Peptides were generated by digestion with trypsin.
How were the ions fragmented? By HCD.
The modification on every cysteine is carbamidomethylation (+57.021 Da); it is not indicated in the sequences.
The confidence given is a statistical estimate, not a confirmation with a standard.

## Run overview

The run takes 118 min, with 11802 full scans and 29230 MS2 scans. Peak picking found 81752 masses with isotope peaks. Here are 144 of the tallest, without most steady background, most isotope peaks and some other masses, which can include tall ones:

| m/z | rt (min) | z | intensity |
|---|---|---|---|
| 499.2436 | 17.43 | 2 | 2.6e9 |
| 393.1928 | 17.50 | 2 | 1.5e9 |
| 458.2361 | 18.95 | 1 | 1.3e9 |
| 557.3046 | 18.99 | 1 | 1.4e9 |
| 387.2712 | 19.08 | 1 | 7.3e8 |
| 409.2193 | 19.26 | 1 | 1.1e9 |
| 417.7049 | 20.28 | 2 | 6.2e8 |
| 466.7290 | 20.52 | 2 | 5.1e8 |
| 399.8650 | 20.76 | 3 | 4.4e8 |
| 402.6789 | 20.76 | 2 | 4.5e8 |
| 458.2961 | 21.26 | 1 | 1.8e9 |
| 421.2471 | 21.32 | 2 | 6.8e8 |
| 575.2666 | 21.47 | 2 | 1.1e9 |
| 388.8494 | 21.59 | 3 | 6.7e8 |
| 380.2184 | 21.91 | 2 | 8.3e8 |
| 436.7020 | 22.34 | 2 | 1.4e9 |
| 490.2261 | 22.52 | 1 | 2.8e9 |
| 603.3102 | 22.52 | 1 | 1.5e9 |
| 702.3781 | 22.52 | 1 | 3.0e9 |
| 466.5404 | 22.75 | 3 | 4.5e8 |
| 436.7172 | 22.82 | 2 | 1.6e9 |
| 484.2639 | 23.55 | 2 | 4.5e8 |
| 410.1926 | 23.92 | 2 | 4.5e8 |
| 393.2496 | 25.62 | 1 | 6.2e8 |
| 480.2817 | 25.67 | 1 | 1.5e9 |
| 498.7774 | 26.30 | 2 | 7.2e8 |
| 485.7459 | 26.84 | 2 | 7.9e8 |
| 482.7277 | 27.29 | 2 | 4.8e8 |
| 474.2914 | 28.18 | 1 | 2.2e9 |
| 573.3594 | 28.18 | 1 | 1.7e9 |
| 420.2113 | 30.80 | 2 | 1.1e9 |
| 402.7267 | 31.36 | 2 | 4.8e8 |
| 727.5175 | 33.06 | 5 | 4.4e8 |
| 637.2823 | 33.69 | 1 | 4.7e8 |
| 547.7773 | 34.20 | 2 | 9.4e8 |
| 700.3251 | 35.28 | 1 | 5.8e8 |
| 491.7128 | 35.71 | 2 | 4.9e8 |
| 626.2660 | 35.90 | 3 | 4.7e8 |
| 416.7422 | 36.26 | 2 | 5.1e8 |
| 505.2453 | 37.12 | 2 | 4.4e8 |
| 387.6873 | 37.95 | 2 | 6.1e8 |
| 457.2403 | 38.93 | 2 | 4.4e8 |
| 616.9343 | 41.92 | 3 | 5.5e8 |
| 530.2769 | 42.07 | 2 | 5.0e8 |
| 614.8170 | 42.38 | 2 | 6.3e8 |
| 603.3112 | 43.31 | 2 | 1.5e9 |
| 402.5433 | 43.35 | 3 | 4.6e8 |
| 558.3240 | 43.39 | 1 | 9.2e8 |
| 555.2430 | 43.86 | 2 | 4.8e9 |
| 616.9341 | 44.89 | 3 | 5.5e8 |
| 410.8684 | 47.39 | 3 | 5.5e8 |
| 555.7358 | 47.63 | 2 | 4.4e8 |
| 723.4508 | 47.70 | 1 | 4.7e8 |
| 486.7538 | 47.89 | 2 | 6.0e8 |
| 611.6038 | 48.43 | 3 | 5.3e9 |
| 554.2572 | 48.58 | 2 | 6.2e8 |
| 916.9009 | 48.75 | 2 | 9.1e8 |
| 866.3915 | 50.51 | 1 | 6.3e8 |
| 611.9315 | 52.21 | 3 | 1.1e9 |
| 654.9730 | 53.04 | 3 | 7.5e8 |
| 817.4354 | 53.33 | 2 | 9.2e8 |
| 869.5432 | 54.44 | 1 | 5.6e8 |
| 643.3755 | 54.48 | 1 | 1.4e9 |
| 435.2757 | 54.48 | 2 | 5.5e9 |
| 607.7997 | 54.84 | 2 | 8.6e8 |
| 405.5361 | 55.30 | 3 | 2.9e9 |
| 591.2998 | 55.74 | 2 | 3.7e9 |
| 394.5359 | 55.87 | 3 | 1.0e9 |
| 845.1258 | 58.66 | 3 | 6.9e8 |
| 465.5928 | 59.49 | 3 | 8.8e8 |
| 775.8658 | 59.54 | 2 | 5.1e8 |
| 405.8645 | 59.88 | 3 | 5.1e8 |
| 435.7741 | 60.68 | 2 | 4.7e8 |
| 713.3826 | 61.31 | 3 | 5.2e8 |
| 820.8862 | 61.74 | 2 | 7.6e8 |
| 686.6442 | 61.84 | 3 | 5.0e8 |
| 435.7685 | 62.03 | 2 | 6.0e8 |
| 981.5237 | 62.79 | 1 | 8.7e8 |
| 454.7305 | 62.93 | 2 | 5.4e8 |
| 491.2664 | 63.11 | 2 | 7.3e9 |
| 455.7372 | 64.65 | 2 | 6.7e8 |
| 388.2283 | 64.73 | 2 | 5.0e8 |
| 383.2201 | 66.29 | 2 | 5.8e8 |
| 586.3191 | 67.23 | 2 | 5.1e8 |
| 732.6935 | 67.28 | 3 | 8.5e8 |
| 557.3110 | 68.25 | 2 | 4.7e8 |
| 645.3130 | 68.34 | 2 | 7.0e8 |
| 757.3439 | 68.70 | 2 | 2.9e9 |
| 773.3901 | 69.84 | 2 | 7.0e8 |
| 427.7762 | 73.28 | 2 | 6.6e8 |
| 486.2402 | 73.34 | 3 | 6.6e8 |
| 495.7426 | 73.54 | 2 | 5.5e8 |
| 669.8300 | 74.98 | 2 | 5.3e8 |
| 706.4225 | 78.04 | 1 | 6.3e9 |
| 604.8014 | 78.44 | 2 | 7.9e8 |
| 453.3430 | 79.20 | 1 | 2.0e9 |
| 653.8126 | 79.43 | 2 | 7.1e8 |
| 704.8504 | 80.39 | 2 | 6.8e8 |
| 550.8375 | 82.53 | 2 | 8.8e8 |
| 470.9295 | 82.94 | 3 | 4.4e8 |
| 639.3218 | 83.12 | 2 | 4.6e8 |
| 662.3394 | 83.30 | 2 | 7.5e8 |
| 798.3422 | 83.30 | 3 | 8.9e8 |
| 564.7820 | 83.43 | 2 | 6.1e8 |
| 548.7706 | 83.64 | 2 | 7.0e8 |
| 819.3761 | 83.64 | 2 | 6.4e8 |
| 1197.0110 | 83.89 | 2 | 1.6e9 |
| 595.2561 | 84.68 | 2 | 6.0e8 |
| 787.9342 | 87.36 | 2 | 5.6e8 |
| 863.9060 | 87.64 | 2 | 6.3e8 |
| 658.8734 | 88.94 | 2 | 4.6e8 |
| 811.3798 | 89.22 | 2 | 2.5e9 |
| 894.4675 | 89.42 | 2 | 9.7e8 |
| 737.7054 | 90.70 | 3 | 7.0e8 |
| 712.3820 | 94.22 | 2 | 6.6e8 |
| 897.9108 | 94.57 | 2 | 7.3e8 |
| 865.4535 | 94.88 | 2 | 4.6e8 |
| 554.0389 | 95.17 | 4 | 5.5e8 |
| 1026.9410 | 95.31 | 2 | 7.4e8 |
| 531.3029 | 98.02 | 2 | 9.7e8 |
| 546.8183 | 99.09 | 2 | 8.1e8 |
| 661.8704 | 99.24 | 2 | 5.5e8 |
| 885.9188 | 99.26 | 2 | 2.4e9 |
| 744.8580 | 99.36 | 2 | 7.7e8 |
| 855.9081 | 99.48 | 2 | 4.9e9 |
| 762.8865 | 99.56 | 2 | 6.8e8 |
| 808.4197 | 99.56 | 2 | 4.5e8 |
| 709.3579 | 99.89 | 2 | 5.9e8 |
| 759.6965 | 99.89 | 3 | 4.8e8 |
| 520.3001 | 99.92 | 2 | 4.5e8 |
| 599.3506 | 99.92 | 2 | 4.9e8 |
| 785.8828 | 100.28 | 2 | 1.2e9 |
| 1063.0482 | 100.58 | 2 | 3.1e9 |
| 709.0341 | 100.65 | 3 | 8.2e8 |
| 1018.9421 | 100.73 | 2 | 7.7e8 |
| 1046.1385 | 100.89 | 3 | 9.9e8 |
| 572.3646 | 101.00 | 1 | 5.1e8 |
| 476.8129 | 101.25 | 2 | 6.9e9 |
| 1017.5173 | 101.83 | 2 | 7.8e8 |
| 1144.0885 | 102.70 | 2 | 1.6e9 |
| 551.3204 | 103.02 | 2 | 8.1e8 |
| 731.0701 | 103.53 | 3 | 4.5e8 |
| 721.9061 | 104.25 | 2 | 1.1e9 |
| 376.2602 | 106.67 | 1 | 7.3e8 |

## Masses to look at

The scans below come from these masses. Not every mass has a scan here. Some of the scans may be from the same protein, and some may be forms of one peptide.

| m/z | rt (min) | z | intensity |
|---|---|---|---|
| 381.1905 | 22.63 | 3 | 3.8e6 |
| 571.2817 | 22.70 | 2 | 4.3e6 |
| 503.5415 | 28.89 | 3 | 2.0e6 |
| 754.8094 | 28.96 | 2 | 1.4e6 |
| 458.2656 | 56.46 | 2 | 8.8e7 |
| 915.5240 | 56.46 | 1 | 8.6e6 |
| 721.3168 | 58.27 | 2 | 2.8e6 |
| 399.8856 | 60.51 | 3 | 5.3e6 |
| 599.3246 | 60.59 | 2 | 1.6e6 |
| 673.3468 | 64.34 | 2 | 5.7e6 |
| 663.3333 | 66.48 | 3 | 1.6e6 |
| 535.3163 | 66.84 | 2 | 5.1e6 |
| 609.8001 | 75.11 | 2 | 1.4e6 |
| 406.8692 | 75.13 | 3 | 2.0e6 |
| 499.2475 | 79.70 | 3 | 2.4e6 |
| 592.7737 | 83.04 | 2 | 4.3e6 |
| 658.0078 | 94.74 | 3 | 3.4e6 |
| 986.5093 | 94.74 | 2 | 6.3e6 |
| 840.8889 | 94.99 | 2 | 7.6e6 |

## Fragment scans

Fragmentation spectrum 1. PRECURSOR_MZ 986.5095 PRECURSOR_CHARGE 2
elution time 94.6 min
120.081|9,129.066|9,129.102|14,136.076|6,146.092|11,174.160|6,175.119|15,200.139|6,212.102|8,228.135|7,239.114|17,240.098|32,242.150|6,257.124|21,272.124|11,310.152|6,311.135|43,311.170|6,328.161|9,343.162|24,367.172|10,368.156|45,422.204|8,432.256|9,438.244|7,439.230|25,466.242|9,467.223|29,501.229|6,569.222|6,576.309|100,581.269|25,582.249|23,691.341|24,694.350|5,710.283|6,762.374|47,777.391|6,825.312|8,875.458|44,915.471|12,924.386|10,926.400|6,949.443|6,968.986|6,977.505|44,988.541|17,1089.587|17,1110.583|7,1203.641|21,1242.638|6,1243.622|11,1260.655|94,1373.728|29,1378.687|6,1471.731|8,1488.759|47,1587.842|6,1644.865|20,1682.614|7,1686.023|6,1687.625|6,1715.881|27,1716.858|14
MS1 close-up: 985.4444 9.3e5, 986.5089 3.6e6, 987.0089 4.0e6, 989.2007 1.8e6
Proposed sequence: QQAGVDIGNTIIADGSGLSR - confident, 99%
Fragment matches: AG internal (129.07), y1 (175.12), AGV internal (228.14), b2-H2O (239.11), b2-NH3 (240.10), b2 (257.12), GVD internal (272.12), b3-H2O (310.15), b3-NH3 (311.14), b3 (328.16), AGVD internal (343.16), b4-H2O (367.17), b4-NH3 (368.16), y4 (432.26), b5-H2O (466.24), b5-NH3 (467.22), y6 (576.31), b6-H2O (581.27), b6-NH3 (582.25), y7 (691.34), b7-H2O (694.35), y8 (762.37), y9 (875.46), parent-H2O^2+ (977.51), y10 (988.54), y11 (1089.59), y12 (1203.64), y13-H2O (1242.64), y13-NH3 (1243.62), y13 (1260.66), y14 (1373.73), b14-H2O (1378.69), y15-NH3 (1471.73), y15 (1488.76), y16 (1587.84), y17 (1644.87), y18 (1715.88)

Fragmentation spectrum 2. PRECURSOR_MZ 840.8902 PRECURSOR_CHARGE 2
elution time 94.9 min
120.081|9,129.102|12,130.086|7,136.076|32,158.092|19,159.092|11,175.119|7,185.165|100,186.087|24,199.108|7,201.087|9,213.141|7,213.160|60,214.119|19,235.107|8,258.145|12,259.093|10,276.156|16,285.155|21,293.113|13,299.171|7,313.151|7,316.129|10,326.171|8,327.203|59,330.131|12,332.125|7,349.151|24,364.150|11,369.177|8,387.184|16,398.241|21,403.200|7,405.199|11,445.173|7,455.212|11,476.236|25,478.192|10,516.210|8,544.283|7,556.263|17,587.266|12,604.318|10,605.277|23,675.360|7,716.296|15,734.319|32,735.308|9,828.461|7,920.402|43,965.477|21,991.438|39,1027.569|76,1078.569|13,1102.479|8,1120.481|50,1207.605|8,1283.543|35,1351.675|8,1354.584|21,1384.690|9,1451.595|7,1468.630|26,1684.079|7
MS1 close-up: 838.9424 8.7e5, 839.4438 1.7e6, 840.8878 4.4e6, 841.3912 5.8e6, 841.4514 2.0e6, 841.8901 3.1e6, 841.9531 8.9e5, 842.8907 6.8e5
Proposed sequence: IVNAYEAWEEAEQ(deam)K - confident, 99%
Fragment matches: y1-H2O (129.10), y1-NH3 (130.09), Imm-Y (136.08), NA-CO internal (158.09), Imm-W (159.09), a2 (185.17), NA internal (186.09), EA internal (201.09), b2 (213.16), VN internal (214.12), AY internal (235.11), y2-H2O (258.15), EE internal (259.09), y2 (276.16), VNA internal (285.16), YE internal (293.11), WE internal (316.13), b3 (327.20), EEA internal (330.13), NAY internal (349.15), AYE internal (364.15), y3-H2O (387.18), b4 (398.24), y3 (405.20), WEE internal (445.17), y4 (476.24), NAYE internal (478.19), EAWE internal (516.21), b5-NH3 (544.28), y5-H2O (587.27), y5 (605.28), y6 (734.32), y7 (920.40), y8 (991.44), y9-H2O (1102.48), y9 (1120.48), y10 (1283.54), y11 (1354.58), y12-NH3 (1451.60), y12 (1468.63)

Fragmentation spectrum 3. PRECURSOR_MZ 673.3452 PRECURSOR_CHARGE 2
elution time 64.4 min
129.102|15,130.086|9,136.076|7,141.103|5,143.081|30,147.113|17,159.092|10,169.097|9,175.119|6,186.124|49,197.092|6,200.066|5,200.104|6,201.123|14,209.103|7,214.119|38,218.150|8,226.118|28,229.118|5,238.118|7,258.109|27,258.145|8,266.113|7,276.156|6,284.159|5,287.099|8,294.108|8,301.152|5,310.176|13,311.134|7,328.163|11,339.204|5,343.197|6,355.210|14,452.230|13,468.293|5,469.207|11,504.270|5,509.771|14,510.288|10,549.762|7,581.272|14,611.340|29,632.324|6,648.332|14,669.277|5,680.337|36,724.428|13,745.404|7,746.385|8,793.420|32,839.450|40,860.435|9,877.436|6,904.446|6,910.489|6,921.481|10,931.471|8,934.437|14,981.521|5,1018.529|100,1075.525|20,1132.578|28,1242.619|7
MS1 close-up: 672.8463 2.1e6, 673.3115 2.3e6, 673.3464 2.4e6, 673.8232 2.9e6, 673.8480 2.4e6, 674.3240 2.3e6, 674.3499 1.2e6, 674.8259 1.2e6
Proposed sequence: NVNPQIVENYR - confident, 99%
Fragment matches: Imm-Y (136.08), y1 (175.12), a2 (186.12), b2-NH3 (197.09), VE-CO internal (201.12), b2 (214.12), PQ internal (226.12), VE internal (229.12), b3-NH3 (311.13), b3 (328.16), PQI internal (339.20), y3 (452.23), y8^2+ (509.77), y4 (581.27), y5 (680.34), y6 (793.42), b8-NH3 (877.44), y7-NH3 (904.45), y7 (921.48), y8 (1018.53), y9 (1132.58)
Further peaks fit a co-eluting peptide: GDVGSADIQDLEK, charge 2, m/z 673.82; its peaks: y1 (147.11), y2 (276.16), y4 (504.27), y5 (632.32), y7 (860.44), y8 (931.47), y10 (1075.53)

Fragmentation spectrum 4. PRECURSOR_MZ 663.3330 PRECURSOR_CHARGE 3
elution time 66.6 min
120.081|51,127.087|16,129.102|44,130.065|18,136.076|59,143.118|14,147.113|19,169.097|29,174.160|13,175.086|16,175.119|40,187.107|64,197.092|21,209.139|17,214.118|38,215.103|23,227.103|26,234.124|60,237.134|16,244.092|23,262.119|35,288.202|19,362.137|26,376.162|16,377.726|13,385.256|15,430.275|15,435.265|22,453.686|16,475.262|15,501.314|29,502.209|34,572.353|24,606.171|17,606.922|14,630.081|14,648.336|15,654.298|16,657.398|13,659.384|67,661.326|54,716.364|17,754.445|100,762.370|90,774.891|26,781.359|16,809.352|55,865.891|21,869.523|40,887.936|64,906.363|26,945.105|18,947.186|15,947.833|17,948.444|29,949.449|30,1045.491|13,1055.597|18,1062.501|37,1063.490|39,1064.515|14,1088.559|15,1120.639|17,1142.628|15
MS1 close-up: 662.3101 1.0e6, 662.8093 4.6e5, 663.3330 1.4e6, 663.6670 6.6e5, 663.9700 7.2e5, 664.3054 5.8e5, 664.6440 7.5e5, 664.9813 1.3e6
Proposed sequence: VNPEGPDHSGEPLSAAAAIR - confident, 99%
Fragment matches: y1 (175.12), b2-NH3 (197.09), b2 (214.12), y2 (288.20), y8-H2O^2+ (377.73), y4 (430.28), y9^2+ (435.27), y5 (501.31), y6 (572.35), y7 (659.38), y8-H2O (754.45), y16^2+ (774.89), y9 (869.52), y18^2+ (887.94), y11 (1055.60), y12 (1142.63)

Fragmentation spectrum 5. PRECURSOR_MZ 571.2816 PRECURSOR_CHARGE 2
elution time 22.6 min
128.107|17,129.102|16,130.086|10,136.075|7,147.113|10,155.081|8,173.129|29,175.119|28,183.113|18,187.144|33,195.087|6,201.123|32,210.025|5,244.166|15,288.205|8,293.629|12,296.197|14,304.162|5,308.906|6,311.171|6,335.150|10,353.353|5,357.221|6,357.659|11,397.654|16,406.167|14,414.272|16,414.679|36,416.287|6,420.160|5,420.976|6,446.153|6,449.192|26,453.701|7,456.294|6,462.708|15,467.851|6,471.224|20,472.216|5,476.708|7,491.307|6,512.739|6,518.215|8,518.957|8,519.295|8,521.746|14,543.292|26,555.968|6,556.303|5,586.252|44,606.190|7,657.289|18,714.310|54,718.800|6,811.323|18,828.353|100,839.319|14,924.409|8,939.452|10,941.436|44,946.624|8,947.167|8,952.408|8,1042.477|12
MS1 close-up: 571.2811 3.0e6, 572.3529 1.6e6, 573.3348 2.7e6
Proposed sequence: VTINGAHNCR - confident, 99%
Fragment matches: a2 (173.13), y1 (175.12), b2-H2O (183.11), b2 (201.12), b3-H2O (296.20), y2 (335.15), y6^2+ (357.66), y7-NH3^2+ (406.17), y7^2+ (414.68), y3 (449.19), y8-NH3^2+ (462.71), y8^2+ (471.22), y9-H2O^2+ (512.74), y9^2+ (521.75), b6 (556.30), y4 (586.25), y5 (657.29), y6 (714.31), y7-NH3 (811.32), y7 (828.35), y8-NH3 (924.41), y8 (941.44), y9 (1042.48)

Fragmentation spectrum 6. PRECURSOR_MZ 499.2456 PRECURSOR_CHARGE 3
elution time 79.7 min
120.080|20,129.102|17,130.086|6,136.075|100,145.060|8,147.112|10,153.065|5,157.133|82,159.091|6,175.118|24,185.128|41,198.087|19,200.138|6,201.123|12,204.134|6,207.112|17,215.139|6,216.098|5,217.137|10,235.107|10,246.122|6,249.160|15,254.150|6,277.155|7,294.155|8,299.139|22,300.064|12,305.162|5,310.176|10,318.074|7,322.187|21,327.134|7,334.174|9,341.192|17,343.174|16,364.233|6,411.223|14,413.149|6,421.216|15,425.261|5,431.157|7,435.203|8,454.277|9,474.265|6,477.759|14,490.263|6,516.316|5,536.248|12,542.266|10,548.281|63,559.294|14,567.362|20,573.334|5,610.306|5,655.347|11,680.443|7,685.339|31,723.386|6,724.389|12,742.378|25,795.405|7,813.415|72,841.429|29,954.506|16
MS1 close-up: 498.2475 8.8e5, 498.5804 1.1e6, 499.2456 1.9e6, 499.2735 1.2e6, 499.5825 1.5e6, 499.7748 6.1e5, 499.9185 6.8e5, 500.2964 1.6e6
Proposed sequence: GSAYYLGVHPEFR - fairly confident, 90%
Fragment matches: Imm-F (120.08), Imm-Y (136.08), b2 (145.06), y1 (175.12), b3-H2O (198.09), b3 (216.10), GVH internal (294.16), y2-NH3 (305.16), y2 (322.19), YLG internal (334.17), y5^2+ (343.17), y7^2+ (421.22), y8^2+ (477.76), y4 (548.28), y9^2+ (559.29), y5 (685.34), y7 (841.43), y8 (954.51)

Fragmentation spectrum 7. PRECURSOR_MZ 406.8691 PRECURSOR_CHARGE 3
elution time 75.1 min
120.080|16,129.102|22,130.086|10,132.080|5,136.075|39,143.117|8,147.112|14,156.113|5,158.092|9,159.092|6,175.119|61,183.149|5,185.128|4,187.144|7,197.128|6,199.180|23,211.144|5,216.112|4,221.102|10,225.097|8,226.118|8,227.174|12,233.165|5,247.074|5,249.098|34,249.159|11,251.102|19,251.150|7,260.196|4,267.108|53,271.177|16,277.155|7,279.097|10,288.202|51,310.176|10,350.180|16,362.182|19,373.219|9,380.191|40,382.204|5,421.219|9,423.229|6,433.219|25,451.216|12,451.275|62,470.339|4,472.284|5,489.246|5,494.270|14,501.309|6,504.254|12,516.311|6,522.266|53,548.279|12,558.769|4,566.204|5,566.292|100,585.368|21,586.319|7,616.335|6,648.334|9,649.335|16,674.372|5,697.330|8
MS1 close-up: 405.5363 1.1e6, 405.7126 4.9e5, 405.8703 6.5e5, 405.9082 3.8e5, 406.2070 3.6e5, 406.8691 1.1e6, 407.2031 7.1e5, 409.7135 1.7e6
Proposed sequence: EHLAAMDYLR - confident, 99%
Fragment matches: Imm-Y (136.08), y1-NH3 (158.09), y1 (175.12), LA internal (185.13), b4^2+ (226.12), MD internal (247.07), b2-H2O (249.10), YL-CO internal (249.16), DY-CO internal (251.10), HL internal (251.15), b2 (267.11), y2-NH3 (271.18), YL internal (277.16), DY internal (279.10), y2 (288.20), b3-H2O (362.18), b3 (380.19), b4-H2O (433.22), a5 (494.27), b5-H2O (504.25), b5 (522.27), y4-H2O (548.28), y4 (566.29), y5 (697.33)

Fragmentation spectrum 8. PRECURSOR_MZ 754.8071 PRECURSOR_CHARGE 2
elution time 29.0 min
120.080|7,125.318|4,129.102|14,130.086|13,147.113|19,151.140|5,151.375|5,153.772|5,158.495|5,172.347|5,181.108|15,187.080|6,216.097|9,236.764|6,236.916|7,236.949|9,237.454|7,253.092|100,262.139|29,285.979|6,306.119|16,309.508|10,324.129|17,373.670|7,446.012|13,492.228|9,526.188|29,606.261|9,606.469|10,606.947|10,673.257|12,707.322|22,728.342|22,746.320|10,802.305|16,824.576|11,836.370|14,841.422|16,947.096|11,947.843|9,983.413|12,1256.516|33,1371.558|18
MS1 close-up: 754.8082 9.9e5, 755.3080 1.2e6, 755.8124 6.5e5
Proposed sequence: HDASDFDTQTEDK - confident, 99%
Fragment matches: Imm-F (120.08), y1-H2O (129.10), y1-NH3 (130.09), y1 (147.11), b2 (253.09), y2 (262.14), b3-H2O (306.12), b3 (324.13), y4 (492.23), b5 (526.19), b6 (673.26), y7 (836.37), y11 (1256.52), y12 (1371.56)

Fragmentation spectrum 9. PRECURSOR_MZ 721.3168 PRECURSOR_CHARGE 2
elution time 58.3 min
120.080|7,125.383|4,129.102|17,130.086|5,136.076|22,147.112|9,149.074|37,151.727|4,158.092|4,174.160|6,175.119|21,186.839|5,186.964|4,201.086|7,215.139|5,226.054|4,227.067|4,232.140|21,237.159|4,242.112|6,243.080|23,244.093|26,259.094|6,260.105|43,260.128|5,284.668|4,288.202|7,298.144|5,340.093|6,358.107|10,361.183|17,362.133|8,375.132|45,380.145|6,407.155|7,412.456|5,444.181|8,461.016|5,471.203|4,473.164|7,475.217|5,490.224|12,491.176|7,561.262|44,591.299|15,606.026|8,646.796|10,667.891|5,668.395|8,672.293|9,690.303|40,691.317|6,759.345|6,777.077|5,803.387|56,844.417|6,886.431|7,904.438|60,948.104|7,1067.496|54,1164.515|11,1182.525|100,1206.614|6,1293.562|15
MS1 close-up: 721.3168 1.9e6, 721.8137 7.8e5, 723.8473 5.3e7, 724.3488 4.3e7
Proposed sequence: MQDYTLEGE(me)EGR - leaning, 65%; else none of these - doubtful, 35%
Fragment matches: Imm-Y (136.08), y1-NH3 (158.09), y1 (175.12), GE(me) internal (201.09), TL internal (215.14), y2 (232.14), b2-NH3 (243.08), QD internal (244.09), b2 (260.11), b3-NH3 (358.11), y3 (361.18), DYT-H2O internal (362.13), b3 (375.13), DYT internal (380.15), QDY internal (407.16), y5 (561.26), y11-H2O^2+ (646.80), y6-H2O (672.29), y6 (690.30), y7 (803.39), y8-H2O (886.43), y8 (904.44), y9 (1067.50), y10-H2O (1164.52), y10 (1182.53), y11-NH3 (1293.56)

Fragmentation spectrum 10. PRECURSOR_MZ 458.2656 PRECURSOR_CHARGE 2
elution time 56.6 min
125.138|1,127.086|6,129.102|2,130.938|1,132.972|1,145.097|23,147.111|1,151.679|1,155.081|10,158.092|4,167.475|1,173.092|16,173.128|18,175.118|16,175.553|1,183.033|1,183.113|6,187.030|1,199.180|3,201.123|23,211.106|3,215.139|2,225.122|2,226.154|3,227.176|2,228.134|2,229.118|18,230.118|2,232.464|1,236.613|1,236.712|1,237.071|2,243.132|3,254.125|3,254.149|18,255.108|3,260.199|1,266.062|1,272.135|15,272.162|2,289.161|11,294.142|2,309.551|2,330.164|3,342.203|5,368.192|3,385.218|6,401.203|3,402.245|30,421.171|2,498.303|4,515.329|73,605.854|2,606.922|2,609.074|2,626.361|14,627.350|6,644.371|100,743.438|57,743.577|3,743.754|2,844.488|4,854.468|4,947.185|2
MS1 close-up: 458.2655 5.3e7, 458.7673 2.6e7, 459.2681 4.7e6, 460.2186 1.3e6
Proposed sequence: ATVELLNR - confident, 99%
Fragment matches: a2 (145.10), b2-H2O (155.08), y1-NH3 (158.09), b2 (173.09), TV-CO internal (173.13), y1 (175.12), TV-H2O internal (183.11), LL-CO internal (199.18), TV internal (201.12), VE-H2O internal (211.11), EL-CO internal (215.14), EL-H2O internal (225.12), LL internal (227.18), LN internal (228.13), VE internal (229.12), EL internal (243.13), b3-H2O (254.15), y2-NH3 (272.14), b3 (272.16), y2 (289.16), TVE internal (330.16), VEL internal (342.20), y3-NH3 (385.22), b4 (401.20), y3 (402.25), y4-NH3 (498.30), y4 (515.33), y5-H2O (626.36), y5-NH3 (627.35), y5 (644.37), y6 (743.44), y7 (844.49)

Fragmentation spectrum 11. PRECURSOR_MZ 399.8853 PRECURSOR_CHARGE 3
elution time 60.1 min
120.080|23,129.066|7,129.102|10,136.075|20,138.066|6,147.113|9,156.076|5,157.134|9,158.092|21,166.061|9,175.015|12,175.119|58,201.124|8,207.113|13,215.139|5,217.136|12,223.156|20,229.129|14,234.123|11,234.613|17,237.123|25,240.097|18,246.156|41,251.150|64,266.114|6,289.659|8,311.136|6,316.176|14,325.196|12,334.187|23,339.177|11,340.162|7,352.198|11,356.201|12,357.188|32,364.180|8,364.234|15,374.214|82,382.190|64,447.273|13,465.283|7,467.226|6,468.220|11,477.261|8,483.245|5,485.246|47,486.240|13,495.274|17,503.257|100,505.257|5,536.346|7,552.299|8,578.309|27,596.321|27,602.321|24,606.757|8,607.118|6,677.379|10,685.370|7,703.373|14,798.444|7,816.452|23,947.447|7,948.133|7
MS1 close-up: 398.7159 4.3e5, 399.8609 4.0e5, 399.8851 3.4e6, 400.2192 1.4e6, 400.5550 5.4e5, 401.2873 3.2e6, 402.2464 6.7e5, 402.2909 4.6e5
Proposed sequence: MLHLTVEQAR - confident, 99%
Fragment matches: y1-NH3 (158.09), y1 (175.12), TV internal (201.12), LT internal (215.14), a2 (217.14), LH-CO internal (223.16), y2-NH3 (229.13), y2 (246.16), LH internal (251.15), b5-H2O^2+ (289.66), HLT-H2O internal (334.19), HLT internal (352.20), y3-H2O (356.20), y3-NH3 (357.19), b3-H2O (364.18), LHL internal (364.23), y3 (374.21), b3 (382.19), LHLT internal (465.28), y8^2+ (477.26), y4-H2O (485.25), b4 (495.27), y4 (503.26), b5-H2O (578.31), b5 (596.32), y5 (602.32), b6-H2O (677.38), y6 (703.37), y7-H2O (798.44), y7 (816.45)

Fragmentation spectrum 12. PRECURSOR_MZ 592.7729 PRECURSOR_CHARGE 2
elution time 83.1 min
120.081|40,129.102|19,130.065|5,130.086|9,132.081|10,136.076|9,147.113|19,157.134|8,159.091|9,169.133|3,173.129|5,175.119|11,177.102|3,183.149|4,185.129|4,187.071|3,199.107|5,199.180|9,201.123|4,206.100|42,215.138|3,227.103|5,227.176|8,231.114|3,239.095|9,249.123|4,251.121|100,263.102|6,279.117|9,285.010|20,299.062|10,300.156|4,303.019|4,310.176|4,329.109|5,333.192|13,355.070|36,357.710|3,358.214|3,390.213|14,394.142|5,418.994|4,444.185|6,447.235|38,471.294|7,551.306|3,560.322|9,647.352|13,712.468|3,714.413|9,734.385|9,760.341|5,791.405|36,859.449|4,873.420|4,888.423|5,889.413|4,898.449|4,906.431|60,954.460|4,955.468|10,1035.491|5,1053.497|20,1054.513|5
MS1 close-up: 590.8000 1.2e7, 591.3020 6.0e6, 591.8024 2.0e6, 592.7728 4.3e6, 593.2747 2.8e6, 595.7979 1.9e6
Proposed sequence: MFDGSSIGGWK - confident, 99%
Fragment matches: Imm-F (120.08), y1-H2O (129.10), y1-NH3 (130.09), y1 (147.11), Imm-W (159.09), SI-CO internal (173.13), SI internal (201.12), a2 (251.12), FD internal (263.10), b2 (279.12), y2 (333.19), y3 (390.21), b3 (394.14), y4 (447.24), y5 (560.32), y6 (647.35), y7 (734.39), y8 (791.41), y9-H2O (888.42), y9-NH3 (889.41), y9 (906.43), y10-H2O (1035.49), y10 (1053.50)

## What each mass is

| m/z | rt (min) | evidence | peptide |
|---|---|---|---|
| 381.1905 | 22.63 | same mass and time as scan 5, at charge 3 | VTINGAHNCR |
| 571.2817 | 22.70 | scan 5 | VTINGAHNCR |
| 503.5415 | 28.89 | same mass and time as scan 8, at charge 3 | HDASDFDTQTEDK |
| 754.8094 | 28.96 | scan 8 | HDASDFDTQTEDK |
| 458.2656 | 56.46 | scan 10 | ATVELLNR |
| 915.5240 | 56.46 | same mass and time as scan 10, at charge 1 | ATVELLNR |
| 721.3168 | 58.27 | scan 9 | MQDYTLEGE(me)EGR (uncertain) |
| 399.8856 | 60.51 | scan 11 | MLHLTVEQAR |
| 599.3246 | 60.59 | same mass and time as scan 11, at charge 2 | MLHLTVEQAR |
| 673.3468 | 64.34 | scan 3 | NVNPQIVENYR |
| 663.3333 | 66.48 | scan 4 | VNPEGPDHSGEPLSAAAAIR |
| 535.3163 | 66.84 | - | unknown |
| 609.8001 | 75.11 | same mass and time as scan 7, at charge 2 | EHLAAMDYLR |
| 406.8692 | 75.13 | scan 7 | EHLAAMDYLR |
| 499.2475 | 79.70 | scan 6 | GSAYYLGVHPEFR |
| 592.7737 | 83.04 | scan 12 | MFDGSSIGGWK |
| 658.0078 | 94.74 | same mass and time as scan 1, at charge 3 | QQAGVDIGNTIIADGSGLSR |
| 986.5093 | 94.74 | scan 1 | QQAGVDIGNTIIADGSGLSR |
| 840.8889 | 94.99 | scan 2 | IVNAYEAWEEAEQ(deam)K |